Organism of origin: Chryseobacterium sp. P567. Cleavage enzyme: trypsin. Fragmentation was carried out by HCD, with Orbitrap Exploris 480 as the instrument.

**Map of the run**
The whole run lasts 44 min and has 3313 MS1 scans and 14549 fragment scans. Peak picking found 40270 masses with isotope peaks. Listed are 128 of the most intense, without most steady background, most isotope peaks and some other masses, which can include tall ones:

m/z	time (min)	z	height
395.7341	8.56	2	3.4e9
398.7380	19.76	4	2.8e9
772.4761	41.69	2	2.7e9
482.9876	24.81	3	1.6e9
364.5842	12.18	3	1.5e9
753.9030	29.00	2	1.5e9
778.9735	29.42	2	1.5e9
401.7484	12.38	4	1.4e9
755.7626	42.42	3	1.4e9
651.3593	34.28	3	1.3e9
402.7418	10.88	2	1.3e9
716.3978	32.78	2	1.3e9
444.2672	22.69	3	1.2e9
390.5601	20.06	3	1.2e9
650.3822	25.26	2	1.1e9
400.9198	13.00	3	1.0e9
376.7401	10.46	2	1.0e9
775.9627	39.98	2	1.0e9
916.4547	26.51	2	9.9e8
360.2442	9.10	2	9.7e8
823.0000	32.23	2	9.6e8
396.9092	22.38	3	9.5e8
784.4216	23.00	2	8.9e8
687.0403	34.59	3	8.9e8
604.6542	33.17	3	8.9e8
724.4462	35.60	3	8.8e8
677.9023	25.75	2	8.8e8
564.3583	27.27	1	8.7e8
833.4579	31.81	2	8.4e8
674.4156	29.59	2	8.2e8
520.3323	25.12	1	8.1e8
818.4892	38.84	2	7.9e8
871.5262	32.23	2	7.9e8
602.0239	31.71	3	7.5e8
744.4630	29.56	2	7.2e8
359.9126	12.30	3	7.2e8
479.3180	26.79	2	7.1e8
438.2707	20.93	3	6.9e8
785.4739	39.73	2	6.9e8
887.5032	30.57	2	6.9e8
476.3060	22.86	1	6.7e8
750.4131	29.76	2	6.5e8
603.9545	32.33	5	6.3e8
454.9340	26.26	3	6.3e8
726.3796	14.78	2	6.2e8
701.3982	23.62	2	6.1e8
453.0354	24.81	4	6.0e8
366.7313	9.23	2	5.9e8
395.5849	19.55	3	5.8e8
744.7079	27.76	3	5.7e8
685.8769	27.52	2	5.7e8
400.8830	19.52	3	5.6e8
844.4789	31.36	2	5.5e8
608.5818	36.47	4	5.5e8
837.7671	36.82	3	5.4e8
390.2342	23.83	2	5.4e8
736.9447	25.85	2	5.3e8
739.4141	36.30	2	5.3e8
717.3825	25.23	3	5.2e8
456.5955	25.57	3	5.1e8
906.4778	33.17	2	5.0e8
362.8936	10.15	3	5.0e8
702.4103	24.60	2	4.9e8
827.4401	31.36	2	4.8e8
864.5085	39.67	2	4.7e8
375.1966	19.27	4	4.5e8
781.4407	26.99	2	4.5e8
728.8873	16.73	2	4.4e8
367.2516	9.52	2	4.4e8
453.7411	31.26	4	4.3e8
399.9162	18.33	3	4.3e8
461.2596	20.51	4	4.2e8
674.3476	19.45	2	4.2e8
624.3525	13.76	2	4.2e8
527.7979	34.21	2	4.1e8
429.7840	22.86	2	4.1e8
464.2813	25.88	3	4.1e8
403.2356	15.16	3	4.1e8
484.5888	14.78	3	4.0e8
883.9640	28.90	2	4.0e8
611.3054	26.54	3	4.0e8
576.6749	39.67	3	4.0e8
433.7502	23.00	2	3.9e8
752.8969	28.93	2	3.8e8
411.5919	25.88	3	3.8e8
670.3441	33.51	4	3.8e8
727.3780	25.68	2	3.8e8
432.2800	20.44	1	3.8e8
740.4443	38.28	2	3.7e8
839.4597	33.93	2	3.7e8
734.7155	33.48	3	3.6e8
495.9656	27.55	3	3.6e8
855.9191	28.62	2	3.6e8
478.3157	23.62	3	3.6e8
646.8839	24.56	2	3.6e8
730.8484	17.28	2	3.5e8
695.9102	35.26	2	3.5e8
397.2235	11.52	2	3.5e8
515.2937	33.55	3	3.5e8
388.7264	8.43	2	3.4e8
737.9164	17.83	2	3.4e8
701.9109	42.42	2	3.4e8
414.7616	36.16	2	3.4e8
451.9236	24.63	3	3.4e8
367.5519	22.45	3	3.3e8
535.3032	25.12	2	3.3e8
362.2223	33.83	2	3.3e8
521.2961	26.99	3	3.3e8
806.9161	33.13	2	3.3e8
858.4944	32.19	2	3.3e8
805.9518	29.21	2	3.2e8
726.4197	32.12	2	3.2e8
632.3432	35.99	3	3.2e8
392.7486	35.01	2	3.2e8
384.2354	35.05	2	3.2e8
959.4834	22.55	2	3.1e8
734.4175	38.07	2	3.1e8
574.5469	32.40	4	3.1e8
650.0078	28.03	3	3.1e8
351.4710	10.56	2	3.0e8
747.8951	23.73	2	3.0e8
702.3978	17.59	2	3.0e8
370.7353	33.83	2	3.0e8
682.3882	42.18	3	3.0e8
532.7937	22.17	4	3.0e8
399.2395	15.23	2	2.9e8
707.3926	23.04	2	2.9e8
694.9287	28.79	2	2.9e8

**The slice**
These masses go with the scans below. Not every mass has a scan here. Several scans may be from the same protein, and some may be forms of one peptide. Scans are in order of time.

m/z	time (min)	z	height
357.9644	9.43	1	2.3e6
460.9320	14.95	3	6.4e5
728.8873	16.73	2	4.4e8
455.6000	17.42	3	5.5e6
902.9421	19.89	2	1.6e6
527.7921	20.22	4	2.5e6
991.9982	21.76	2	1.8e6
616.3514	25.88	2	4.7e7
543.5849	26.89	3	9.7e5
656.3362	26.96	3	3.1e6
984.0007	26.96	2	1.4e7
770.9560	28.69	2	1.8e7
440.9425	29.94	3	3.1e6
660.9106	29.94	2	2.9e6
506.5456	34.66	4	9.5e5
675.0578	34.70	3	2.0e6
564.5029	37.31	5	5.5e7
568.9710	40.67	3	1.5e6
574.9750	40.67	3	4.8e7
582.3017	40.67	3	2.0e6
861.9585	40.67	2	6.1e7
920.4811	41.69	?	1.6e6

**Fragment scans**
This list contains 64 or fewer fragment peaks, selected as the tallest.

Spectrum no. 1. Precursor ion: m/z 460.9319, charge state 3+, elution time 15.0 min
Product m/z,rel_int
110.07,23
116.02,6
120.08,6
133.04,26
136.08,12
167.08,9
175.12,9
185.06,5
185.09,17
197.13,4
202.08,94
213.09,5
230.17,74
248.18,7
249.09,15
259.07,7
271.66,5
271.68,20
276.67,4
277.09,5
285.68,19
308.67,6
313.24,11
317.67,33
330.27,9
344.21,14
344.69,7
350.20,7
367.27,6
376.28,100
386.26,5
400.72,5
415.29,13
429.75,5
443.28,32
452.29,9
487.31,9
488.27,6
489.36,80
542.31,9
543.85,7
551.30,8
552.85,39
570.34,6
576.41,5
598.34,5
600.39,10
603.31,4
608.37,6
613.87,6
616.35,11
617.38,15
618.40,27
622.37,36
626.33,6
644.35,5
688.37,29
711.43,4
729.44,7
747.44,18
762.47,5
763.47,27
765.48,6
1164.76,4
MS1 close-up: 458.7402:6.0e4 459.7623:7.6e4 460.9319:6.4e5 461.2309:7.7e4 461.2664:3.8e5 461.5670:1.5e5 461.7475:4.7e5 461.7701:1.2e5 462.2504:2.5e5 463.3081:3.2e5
Annotated peaks:
376.28: y1
489.36: y2
230.17: tag ion
552.85: y5++
317.67: b3++
618.40: y3
747.44: y4
249.09: a2
617.38: y6++
616.35: int(EK[TMT6plex]E)
600.39: y3-H2O
543.85: y5-H2O++
259.07: b2-H2O
729.44: y4-H2O
608.37: y6-H2O++
308.67: b3-H2O++
570.34: b3-CH4SO
213.09: b2-CH4SO
598.34: int(EK[TMT6plex]E-H2O)
277.09: b2
Assignment: M[Oxidation]EK[TMT6plex]EELK[TMT6plex] (0.99)

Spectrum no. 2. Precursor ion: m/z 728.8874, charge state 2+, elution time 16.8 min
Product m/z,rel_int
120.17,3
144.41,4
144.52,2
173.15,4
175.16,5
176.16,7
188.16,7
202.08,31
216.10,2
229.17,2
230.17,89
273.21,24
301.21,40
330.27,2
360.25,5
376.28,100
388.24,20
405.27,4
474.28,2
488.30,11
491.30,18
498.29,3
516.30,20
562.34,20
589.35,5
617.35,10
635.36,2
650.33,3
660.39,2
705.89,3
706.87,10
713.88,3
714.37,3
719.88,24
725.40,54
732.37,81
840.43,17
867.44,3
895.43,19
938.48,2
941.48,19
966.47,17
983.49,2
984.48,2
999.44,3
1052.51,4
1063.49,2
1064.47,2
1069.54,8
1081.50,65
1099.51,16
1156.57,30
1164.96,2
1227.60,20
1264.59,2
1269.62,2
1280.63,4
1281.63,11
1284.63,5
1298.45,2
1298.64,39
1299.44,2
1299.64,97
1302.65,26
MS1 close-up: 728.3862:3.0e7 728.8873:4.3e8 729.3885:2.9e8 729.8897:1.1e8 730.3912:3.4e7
Annotated peaks:
376.28: y1
230.17: tag ion
732.37: b5
1081.50: b8
725.40: y4
301.21: b1
1156.57: y8
719.88: p-H2O++
273.21: a1
388.24: b2
562.34: y3
516.30: b3
941.48: y6
895.43: b6
491.30: y2
840.43: y5
966.47: b7
488.30: a3
617.35: b4
1069.54: y7
360.25: a2
589.35: a4
1052.51: y7-NH3
867.44: a6
498.29: b3-H2O
714.37: b5-H2O
938.48: a7
1063.49: b8-H2O
216.10: int(SQ)
1064.47: b8-NH3
474.28: y2-NH3
Assignment: [TMT6plex]-ASQTDYAN[Deamidated]K[TMT6plex] (0.99)

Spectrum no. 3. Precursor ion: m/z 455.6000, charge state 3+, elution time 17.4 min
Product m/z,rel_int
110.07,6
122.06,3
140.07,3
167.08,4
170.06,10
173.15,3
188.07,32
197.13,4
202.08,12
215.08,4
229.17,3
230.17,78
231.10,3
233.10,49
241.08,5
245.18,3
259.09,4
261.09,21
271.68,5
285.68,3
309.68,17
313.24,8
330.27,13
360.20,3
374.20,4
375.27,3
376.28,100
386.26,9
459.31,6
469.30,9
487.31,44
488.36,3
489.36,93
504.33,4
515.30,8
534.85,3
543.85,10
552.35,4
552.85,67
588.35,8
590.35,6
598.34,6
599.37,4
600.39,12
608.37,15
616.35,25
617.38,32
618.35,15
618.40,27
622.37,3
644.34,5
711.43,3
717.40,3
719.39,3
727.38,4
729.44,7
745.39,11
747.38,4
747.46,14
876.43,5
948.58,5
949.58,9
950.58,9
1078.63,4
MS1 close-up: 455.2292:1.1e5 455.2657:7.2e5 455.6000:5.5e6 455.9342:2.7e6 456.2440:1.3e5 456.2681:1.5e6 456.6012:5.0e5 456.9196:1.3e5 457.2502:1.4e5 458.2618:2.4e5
Against scan 1, the neutral mass is about 16.00 Da lighter. Recurring here: that scan's y1, y2, y3, y5++ and y6++. Shifted by that mass, divided by the ion's charge: scan 1's b2 to 261.09, b3++ to 309.68.
Annotated peaks:
376.28: y1
489.36: y2
230.17: tag ion
552.85: y5++
233.10: a2
487.31: int(EK[TMT6plex])
617.38: y6++
618.40: y3
616.35: int(EK[TMT6plex]E)
261.09: b2
309.68: b3++
618.35: b3
608.37: y6-H2O++
600.39: y3-H2O
745.39: int(EK[TMT6plex]EE)
543.85: y5-H2O++
469.30: int(EK[TMT6plex]-H2O)
729.44: y4-H2O
598.34: int(EK[TMT6plex]E-H2O)
459.31: int(EK[TMT6plex]-CO)
590.35: a3
241.08: int(EE-H2O)
876.43: b5
374.20: b4++
259.09: int(EE)
747.38: b4
231.10: int(EE-CO)
245.18: y2++
719.39: a4
Assignment: MEK[TMT6plex]EELK[TMT6plex] (0.99)

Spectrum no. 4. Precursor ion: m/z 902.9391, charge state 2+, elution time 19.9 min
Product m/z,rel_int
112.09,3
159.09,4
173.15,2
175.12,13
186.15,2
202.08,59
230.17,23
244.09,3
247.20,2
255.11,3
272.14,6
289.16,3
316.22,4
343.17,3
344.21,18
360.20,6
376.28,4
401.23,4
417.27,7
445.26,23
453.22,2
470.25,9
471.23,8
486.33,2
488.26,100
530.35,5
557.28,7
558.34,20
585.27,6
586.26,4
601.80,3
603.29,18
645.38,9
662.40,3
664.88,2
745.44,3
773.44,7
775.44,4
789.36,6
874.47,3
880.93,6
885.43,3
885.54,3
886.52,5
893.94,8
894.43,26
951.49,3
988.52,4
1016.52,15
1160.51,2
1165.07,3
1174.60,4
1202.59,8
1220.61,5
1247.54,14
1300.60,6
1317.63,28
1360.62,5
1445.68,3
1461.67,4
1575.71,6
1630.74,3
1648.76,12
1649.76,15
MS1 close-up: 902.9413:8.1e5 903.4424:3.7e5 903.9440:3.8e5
Annotated peaks:
488.26: y4
1317.63: b9
894.43: p-NH3++
230.17: tag ion
445.26: b2
558.34: b3
603.29: y5
344.21: b1
1016.52: b7
1247.54: y10
175.12: y1
645.38: b4
470.25: y4-H2O
893.94: p-H2O++
471.23: y4-NH3
1202.59: b8
773.44: b5
417.27: a2
360.20: y3
272.14: y2-NH3
1300.60: b9-NH3
789.36: y6
530.35: a3
1360.62: y11
1461.67: y12
316.22: a1
159.09: Imm-W
1174.60: a8
988.52: a7
586.26: y5-NH3
112.09: Imm-R-NH3
289.16: y2
343.17: y3-NH3
244.09: int(EN)
1445.68: b10
745.44: a5
1160.51: y9
Assignment: [TMT6plex]-NTISQENWN[Deamidated]QANR (0.99)

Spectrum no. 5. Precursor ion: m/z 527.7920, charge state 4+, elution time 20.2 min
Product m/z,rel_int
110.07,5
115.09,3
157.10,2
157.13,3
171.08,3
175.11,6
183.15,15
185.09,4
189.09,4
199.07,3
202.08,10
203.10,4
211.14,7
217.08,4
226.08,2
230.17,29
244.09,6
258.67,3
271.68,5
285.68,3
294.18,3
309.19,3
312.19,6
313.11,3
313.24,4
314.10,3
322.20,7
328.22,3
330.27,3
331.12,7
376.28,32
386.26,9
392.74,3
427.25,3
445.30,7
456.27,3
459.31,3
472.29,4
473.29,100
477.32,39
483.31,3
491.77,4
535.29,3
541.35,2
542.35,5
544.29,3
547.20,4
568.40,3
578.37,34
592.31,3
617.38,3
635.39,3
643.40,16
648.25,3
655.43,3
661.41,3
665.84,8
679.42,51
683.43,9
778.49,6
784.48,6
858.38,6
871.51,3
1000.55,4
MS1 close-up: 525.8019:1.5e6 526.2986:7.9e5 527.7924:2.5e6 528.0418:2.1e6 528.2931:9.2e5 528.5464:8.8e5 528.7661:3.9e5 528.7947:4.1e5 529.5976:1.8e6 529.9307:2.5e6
Annotated peaks:
473.29: b2
679.42: y4
477.32: y2
578.37: y3
376.28: y1
230.17: tag ion
183.15: int(PL-CO)
683.43: b4
665.84: b10++
445.30: a2
331.12: int(ESN)
211.14: int(PL)
244.09: int(NE)
784.48: b5
778.49: y5
175.11: int(TT-CO)
312.19: int(PLT)
542.35: a3
189.09: int(TS)
217.08: int(SE)
185.09: int(TT-H2O)
1000.55: b7
491.77: b7-H2O++
203.10: int(TT)
427.25: b6-H2O++
871.51: b6
294.18: int(PLT-H2O)
456.27: b2-NH3
592.31: b9-H2O++
392.74: b5++
535.29: b8-H2O++
655.43: a4
171.08: int(TS-H2O)
313.11: int(ESN-H2O)
661.41: y4-H2O
199.07: int(SE-H2O)
285.68: b3++
544.29: b8++
568.40: int(K[TMT6plex]PL)
459.31: y2-H2O
226.08: int(NE-H2O)
Assignment: DK[TMT6plex]PLTSESNEVTTTK[TMT6plex] (0.99)

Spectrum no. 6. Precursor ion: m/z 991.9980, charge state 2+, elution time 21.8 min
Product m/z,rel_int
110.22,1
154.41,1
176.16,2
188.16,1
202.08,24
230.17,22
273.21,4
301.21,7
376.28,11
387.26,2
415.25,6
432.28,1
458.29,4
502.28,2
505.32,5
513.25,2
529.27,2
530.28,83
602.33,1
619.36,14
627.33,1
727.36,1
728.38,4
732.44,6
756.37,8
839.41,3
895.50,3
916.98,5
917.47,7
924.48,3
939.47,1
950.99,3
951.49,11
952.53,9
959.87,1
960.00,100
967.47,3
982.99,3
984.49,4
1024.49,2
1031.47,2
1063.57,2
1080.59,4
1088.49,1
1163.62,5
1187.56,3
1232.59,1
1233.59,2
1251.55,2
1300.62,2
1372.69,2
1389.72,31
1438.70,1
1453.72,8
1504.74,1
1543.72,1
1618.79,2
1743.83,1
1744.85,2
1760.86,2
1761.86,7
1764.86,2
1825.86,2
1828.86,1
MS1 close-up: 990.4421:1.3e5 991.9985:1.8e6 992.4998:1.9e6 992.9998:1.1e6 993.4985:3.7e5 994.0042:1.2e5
Annotated peaks:
960.00: p-CH4SO++
530.28: b3
1389.72: y10-CH4SO
230.17: tag ion
619.36: y3
376.28: y1
952.53: y6
1453.72: y10
756.37: b5
301.21: b1
732.44: y4
415.25: b2
505.32: y2
1163.62: y8-CH4SO
1080.59: y7
273.21: a1
728.38: a5
1187.56: b9-CH4SO
982.99: p-H2O++
967.47: b7-CH4SO
895.50: y5
839.41: b6-CH4SO
387.26: a2
513.25: b3-NH3
1024.49: b8-CH4SO
502.28: a3
1031.47: b7
1618.79: y12-CH4SO
1063.57: y7-NH3
1251.55: b9
602.33: y3-NH3
1543.72: b12-CH4SO
1504.74: y11-CH4SO
627.33: b4
1088.49: b8
727.36: y10++
Assignment: [TMT6plex]-ANDPEM[Oxidation]QGYINEK[TMT6plex] (0.99)

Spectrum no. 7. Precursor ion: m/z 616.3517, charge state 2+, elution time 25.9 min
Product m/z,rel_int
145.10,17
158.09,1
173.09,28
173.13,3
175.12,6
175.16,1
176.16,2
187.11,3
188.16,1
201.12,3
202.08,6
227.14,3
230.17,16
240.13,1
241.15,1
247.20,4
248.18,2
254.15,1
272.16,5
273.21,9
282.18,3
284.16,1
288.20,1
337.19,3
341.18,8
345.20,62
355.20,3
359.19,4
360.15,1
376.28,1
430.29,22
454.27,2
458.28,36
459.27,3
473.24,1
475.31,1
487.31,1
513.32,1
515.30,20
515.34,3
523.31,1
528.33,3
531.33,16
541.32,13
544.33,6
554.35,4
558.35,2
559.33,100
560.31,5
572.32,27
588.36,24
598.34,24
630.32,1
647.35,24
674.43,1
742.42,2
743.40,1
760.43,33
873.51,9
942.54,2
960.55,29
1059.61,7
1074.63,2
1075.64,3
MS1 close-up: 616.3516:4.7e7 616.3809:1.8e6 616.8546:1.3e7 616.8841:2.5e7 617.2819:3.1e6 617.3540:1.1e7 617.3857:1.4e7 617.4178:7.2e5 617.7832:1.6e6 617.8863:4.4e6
Annotated peaks:
760.43: y7
960.55: y9
173.09: b2
647.35: y6
145.10: a2
873.51: y8
341.18: b4-H2O
1059.61: y10
175.12: y1
272.16: b3
560.31: y5
359.19: b4
459.27: y4
454.27: b5-H2O
742.42: y7-H2O
942.54: y9-H2O
288.20: y2
743.40: y7-NH3
254.15: b3-H2O
360.15: int(STGN)
630.32: y6-NH3
158.09: y1-NH3
Assignment: TAVSILSTGNIR (0.99)

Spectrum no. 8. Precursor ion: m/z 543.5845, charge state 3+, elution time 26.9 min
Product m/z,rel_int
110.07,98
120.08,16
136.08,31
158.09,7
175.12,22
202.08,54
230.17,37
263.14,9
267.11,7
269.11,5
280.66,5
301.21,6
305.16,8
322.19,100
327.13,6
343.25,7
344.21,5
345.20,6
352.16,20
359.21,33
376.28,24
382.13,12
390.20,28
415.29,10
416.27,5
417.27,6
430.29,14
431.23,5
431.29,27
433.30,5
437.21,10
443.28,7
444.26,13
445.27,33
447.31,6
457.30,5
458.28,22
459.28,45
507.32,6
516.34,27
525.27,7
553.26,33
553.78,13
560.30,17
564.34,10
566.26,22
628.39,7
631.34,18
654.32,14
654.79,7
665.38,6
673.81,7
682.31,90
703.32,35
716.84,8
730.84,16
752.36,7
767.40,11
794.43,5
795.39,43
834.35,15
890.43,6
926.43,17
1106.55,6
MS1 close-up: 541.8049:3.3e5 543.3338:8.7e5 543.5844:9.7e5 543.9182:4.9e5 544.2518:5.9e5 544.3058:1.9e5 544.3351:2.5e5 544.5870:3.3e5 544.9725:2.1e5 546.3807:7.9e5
Annotated peaks:
322.19: y2
110.07: Imm-H
682.31: b3
795.39: b4
230.17: tag ion
703.32: y5
553.26: b2
136.08: Imm-Y
390.20: b1
175.12: y1
566.26: y4
352.16: y5++
926.43: b5
120.08: Imm-F
834.35: y6
654.32: a3
382.13: int(HED)
767.40: a4
437.21: y3
305.16: y2-NH3
267.11: int(HE)
525.27: a2
158.09: y1-NH3
269.11: int(MH)
Assignment: [TMT6plex]-C[Carbamidomethyl]YELMHEDFR (0.99)

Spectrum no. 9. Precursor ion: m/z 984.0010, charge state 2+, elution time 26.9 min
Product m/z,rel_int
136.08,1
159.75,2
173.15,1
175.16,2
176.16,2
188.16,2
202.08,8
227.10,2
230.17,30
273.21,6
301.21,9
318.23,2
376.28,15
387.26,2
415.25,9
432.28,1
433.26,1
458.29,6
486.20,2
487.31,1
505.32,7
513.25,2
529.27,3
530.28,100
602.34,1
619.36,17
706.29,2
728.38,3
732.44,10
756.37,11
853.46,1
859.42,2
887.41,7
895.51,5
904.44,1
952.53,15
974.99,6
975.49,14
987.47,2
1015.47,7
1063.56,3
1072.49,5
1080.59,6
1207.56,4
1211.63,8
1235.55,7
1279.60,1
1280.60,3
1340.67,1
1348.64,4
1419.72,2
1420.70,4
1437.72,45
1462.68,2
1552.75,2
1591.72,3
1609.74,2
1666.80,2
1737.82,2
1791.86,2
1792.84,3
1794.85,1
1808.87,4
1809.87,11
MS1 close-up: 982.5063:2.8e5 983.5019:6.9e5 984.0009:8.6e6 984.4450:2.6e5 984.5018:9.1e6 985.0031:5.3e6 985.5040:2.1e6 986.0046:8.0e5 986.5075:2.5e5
Relative to scan 6, the neutral mass is about 15.99 Da lighter. Recurring here: scan 6's b5, y1, y2, y3, y4, y5, y6 and y7. Moved by the same mass: scan 6's b7 to 1015.47, b8 to 1072.49, b9 to 1235.55, y10 to 1437.72.
Annotated peaks:
530.28: b3
1437.72: y10
230.17: tag ion
619.36: y3
376.28: y1
952.53: y6
975.49: p-NH3++
756.37: b5
732.44: y4
415.25: b2
301.21: b1
1211.63: y8
1235.55: b9
1015.47: b7
505.32: y2
887.41: b6
1080.59: y7
974.99: p-H2O++
273.21: a1
1072.49: b8
895.51: y5
1420.70: y10-NH3
1348.64: b10
1207.56: a9
728.38: a5
1063.56: y7-NH3
1591.72: b12
1666.80: y12
1462.68: b11
1419.72: y10-H2O
513.25: b3-NH3
987.47: a7
1552.75: y11
859.42: a6
706.29: int(PEMQGY)
486.20: int(PEMQ)
387.26: a2
227.10: int(PE)
1340.67: y9
602.34: y3-NH3
136.08: Imm-Y
487.31: y2-H2O
Assignment: [TMT6plex]-ANDPEMQGYINEK[TMT6plex] (0.99)

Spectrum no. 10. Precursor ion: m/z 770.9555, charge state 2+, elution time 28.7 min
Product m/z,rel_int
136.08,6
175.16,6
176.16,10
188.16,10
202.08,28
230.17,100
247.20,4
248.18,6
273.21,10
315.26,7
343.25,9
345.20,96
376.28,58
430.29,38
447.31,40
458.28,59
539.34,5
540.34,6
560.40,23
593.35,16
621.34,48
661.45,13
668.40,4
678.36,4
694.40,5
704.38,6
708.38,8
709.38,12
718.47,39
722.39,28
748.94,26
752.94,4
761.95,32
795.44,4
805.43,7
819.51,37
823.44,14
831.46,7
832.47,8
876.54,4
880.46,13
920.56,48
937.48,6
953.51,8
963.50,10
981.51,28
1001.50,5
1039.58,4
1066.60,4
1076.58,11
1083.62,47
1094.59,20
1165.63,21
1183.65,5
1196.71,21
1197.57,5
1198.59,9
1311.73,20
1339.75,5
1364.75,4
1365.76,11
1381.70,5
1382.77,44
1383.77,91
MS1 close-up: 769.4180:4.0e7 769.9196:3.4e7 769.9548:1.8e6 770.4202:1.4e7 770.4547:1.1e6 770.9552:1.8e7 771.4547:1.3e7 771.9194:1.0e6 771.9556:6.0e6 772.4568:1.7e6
Annotated peaks:
230.17: tag ion
345.20: b1
458.28: b2
376.28: y1
621.34: b3
920.56: y7
1083.62: y8
447.31: y2
718.47: y5
430.29: a2
819.51: y6
761.95: p-H2O++
722.39: b4
981.51: b7
560.40: y3
1196.71: y9
1165.63: b9
1094.59: b8
593.35: a3
823.44: b5
880.46: b6
661.45: y4
1076.58: b8-H2O
963.50: b7-H2O
953.51: a7
805.43: b5-H2O
136.08: Imm-Y
704.38: b4-H2O
694.40: a4
795.44: a5
1066.60: y8-NH3
Assignment: [TMT6plex]-DIYTTGTLAK[TMT6plex] (0.99)

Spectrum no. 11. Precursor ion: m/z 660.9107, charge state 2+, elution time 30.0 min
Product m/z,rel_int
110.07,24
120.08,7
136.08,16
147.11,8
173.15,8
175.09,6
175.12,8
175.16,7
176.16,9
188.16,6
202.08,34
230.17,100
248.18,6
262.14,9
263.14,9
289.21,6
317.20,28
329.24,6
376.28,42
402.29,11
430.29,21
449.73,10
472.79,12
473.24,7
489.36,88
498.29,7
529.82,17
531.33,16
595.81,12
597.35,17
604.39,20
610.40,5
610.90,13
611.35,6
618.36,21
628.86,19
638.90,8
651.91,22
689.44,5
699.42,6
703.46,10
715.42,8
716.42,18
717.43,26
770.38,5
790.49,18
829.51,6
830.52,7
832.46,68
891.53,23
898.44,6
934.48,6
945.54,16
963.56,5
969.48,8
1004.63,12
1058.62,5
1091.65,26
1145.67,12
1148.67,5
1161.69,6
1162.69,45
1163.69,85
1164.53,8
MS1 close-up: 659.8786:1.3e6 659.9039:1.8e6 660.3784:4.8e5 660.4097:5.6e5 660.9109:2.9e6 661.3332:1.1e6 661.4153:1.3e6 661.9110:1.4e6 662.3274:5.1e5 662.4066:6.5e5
Annotated peaks:
230.17: tag ion
489.36: y2
832.46: b6
376.28: y1
317.20: b1
717.43: b5
891.53: y6
651.91: p-H2O++
430.29: b2
618.36: b4
604.39: y3
790.49: y5
531.33: b3
945.54: b7
1004.63: y7
402.29: a2
703.46: y4
289.21: a1
699.42: b5-H2O
689.44: a5
Assignment: [TMT6plex]-SLTSVDLK[TMT6plex] (0.99)

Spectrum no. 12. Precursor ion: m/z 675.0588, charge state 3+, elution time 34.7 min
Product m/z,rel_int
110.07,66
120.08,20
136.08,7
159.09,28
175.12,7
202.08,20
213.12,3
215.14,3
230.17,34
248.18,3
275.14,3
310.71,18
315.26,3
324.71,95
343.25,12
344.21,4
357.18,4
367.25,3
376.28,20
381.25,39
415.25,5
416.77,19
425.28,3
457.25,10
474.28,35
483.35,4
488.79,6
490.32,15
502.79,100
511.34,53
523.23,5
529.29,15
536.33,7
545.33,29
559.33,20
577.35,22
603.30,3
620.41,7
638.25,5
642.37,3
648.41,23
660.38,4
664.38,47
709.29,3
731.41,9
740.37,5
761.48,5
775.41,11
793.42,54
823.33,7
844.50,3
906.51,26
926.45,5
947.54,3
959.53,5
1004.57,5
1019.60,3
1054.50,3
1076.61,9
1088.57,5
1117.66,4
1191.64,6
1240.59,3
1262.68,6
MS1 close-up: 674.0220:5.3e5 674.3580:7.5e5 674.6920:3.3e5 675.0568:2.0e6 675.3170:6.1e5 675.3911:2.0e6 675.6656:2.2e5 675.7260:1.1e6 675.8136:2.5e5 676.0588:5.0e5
Annotated peaks:
502.79: b8++
324.71: b4++
110.07: Imm-H
793.42: y5
511.34: b3
664.38: y4
381.25: b5++
474.28: b7++
230.17: tag ion
906.51: y6
648.41: b4
577.35: y3
376.28: y1
559.33: b9++
416.77: b6++
490.32: y2
343.25: b1
775.41: y5-H2O
1076.61: y8
620.41: a4
1262.68: y10
1191.64: y9
1004.57: b8
761.48: b5
1117.66: b9
483.35: a3
357.18: int(LADG)
315.26: a1
1019.60: y7
947.54: b7
Assignment: [TMT6plex]-LPAHLADGLIQ[Deamidated]SSNK[TMT6plex] (0.99)

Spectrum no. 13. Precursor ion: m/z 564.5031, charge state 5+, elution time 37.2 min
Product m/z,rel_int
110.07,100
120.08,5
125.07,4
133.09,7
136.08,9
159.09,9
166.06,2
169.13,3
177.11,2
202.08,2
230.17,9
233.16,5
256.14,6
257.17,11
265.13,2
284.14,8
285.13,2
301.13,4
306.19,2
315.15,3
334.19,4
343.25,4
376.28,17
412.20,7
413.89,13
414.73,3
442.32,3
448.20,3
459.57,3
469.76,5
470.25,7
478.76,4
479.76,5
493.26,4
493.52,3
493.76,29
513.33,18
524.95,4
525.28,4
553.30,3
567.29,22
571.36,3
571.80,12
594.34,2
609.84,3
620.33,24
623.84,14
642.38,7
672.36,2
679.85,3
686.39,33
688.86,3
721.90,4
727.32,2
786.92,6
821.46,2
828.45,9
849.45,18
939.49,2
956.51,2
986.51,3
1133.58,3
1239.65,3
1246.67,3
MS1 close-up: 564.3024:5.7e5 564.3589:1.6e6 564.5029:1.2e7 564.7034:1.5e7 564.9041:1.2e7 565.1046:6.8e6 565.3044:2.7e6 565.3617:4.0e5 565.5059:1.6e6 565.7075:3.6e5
Annotated peaks: none made
Assignment: not identified

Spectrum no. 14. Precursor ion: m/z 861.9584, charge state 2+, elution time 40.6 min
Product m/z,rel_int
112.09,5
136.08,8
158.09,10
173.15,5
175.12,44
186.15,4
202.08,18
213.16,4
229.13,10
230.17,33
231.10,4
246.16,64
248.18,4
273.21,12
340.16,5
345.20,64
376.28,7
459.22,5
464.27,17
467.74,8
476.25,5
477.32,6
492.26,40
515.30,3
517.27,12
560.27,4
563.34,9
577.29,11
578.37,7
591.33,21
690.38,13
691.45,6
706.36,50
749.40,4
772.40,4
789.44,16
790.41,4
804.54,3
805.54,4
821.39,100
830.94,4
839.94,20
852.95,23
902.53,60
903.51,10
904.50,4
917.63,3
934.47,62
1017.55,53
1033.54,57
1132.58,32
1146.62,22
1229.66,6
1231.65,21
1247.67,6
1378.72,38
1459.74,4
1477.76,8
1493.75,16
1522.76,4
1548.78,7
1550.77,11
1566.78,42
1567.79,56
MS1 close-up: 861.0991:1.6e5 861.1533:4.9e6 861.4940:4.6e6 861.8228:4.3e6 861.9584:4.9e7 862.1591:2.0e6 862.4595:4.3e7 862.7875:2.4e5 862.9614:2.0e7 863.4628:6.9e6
Annotated peaks:
821.39: b5
345.20: b1
246.16: y2
934.47: b6
902.53: y8
1033.54: b7
1017.55: y9
706.36: b4
175.12: y1
492.26: b2
1378.72: y12
230.17: tag ion
1132.58: y10
852.95: p-H2O++
1146.62: b8
1231.65: y11
591.33: b3
464.27: a2
789.44: y7
690.38: y6
577.29: y5
158.09: y1-NH3
229.13: y2-NH3
563.34: a3
1477.76: b11
1229.66: b9-H2O
1247.67: b9
476.25: y4
459.22: y4-NH3
112.09: Imm-R-NH3
231.10: int(TE)
1459.74: b11-H2O
213.16: int(IV)
560.27: y5-NH3
Assignment: [TMT6plex]-DFVDDIVLTTEAR (0.99)

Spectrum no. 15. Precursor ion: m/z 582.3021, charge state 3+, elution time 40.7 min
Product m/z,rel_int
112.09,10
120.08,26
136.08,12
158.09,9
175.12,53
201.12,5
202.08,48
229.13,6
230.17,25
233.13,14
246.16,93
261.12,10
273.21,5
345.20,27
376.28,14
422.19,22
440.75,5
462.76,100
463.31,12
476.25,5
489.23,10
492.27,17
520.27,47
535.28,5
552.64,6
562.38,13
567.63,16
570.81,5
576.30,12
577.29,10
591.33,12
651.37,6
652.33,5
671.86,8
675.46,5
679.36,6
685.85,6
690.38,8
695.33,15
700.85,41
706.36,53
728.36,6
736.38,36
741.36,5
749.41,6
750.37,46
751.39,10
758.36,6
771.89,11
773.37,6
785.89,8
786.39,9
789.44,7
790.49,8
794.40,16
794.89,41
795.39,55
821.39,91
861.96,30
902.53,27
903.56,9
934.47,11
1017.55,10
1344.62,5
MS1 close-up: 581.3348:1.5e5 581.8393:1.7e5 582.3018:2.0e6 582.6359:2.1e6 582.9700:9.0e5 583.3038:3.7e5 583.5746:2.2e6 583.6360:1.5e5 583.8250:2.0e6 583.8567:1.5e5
Compared with scan 14, this peptide measures about 21.98 Da heavier. The peaks in common include scan 14's b4, y1, y2, y4, y5, y6, y7 and y8.
Annotated peaks:
246.16: y2
706.36: b4
175.12: y1
520.27: y9++
700.85: y12++
902.53: y8
345.20: b1
120.08: Imm-F
230.17: tag ion
492.27: b2
591.33: b3
576.30: p-H2O+++
112.09: Imm-R-NH3
577.29: y5
158.09: y1-NH3
690.38: y6
789.44: y7
229.13: y2-NH3
476.25: y4
Assignment: [TMT6plex]-DFVDDIVLTTEAR with a sodium ion in place of a proton (+21.982 Da) (unlocalised) (0.90)

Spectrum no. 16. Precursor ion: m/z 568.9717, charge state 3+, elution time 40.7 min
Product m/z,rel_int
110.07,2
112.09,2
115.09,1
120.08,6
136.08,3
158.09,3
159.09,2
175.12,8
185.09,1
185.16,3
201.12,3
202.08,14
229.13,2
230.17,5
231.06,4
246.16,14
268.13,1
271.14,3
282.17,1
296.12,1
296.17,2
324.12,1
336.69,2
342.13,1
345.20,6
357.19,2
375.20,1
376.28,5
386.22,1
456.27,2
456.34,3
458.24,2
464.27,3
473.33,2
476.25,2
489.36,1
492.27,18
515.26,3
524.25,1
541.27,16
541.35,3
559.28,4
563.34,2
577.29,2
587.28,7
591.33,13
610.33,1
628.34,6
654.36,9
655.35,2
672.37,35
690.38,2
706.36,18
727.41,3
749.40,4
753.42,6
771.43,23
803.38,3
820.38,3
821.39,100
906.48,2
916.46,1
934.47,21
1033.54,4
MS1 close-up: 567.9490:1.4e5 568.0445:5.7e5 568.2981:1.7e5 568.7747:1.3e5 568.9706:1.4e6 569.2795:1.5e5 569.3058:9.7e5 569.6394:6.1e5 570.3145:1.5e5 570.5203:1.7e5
Annotated peaks: none made
Assignment: unknown

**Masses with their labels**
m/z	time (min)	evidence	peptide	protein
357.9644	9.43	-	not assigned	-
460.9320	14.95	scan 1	M[Oxidation]EK[TMT6plex]EELK[TMT6plex]	Class I SAM-dependent methyltransferase (A0A411DLR3)
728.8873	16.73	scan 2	[TMT6plex]-ASQTDYAN[Deamidated]K[TMT6plex]	a variant or close relative of inorganic diphosphatase (A0A411DTH3)
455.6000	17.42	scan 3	MEK[TMT6plex]EELK[TMT6plex]	Class I SAM-dependent methyltransferase (A0A411DLR3)
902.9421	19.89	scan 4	[TMT6plex]-NTISQENWN[Deamidated]QANR	IucA/IucC family siderophore biosynthesis protein (A0A411DMM2)
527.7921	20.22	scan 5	DK[TMT6plex]PLTSESNEVTTTK[TMT6plex]	YceI family protein (A0A5R9PRM5)
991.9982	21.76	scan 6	[TMT6plex]-ANDPEM[Oxidation]QGYINEK[TMT6plex]	a variant or close relative of gldJ
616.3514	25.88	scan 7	TAVSILSTGNIR	IucA/IucC family siderophore biosynthesis protein (A0A411DMM2)
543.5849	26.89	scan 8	[TMT6plex]-C[Carbamidomethyl]YELMHEDFR	lon
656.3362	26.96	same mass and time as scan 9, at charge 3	[TMT6plex]-ANDPEMQGYINEK[TMT6plex]	a variant or close relative of gldJ
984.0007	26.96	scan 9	[TMT6plex]-ANDPEMQGYINEK[TMT6plex]	a variant or close relative of gldJ
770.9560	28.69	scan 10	[TMT6plex]-DIYTTGTLAK[TMT6plex]	lon
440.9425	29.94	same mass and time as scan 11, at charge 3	[TMT6plex]-SLTSVDLK[TMT6plex]	YceI family protein (A0A5R9PRM5)
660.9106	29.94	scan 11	[TMT6plex]-SLTSVDLK[TMT6plex]	YceI family protein (A0A5R9PRM5)
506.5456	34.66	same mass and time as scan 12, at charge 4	[TMT6plex]-LPAHLADGLIQ[Deamidated]SSNK[TMT6plex]	IucA/IucC family siderophore biosynthesis protein (A0A411DMM2)
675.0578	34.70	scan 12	[TMT6plex]-LPAHLADGLIQ[Deamidated]SSNK[TMT6plex]	IucA/IucC family siderophore biosynthesis protein (A0A411DMM2)
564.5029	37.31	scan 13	not assigned	-
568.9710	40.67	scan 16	not assigned	-
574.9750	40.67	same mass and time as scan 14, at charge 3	[TMT6plex]-DFVDDIVLTTEAR	IucA/IucC family siderophore biosynthesis protein (A0A411DMM2)
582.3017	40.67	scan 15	[TMT6plex]-DFVDDIVLTTEAR with a sodium ion in place of a proton (+21.982 Da); the site is not settled	IucA/IucC family siderophore biosynthesis protein (A0A411DMM2)
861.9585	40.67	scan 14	[TMT6plex]-DFVDDIVLTTEAR	IucA/IucC family siderophore biosynthesis protein (A0A411DMM2)
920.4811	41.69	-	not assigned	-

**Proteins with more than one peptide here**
- Scans 4, 7, 12, 14 and 15: 4 peptides of IucA/IucC family siderophore biosynthesis protein (EU348_10535, A0A411DMM2, Chryseobacterium indologenes). These scans cover residues 7-19, 294-305, 462-474 and 477-491 of its 603 residues.
- Scans 5 and 11: 2 peptides of YceI family protein (EG352_20090, A0A5R9PRM5, Chryseobacterium indologenes). These scans cover residues 25-39 and 97-104 of its 219 residues.
- Scans 8 and 10: 2 peptides of Lon protease (lon, A0A411DP11, Chryseobacterium indologenes). These scans cover residues 97-106 and 227-236 of its 801 residues.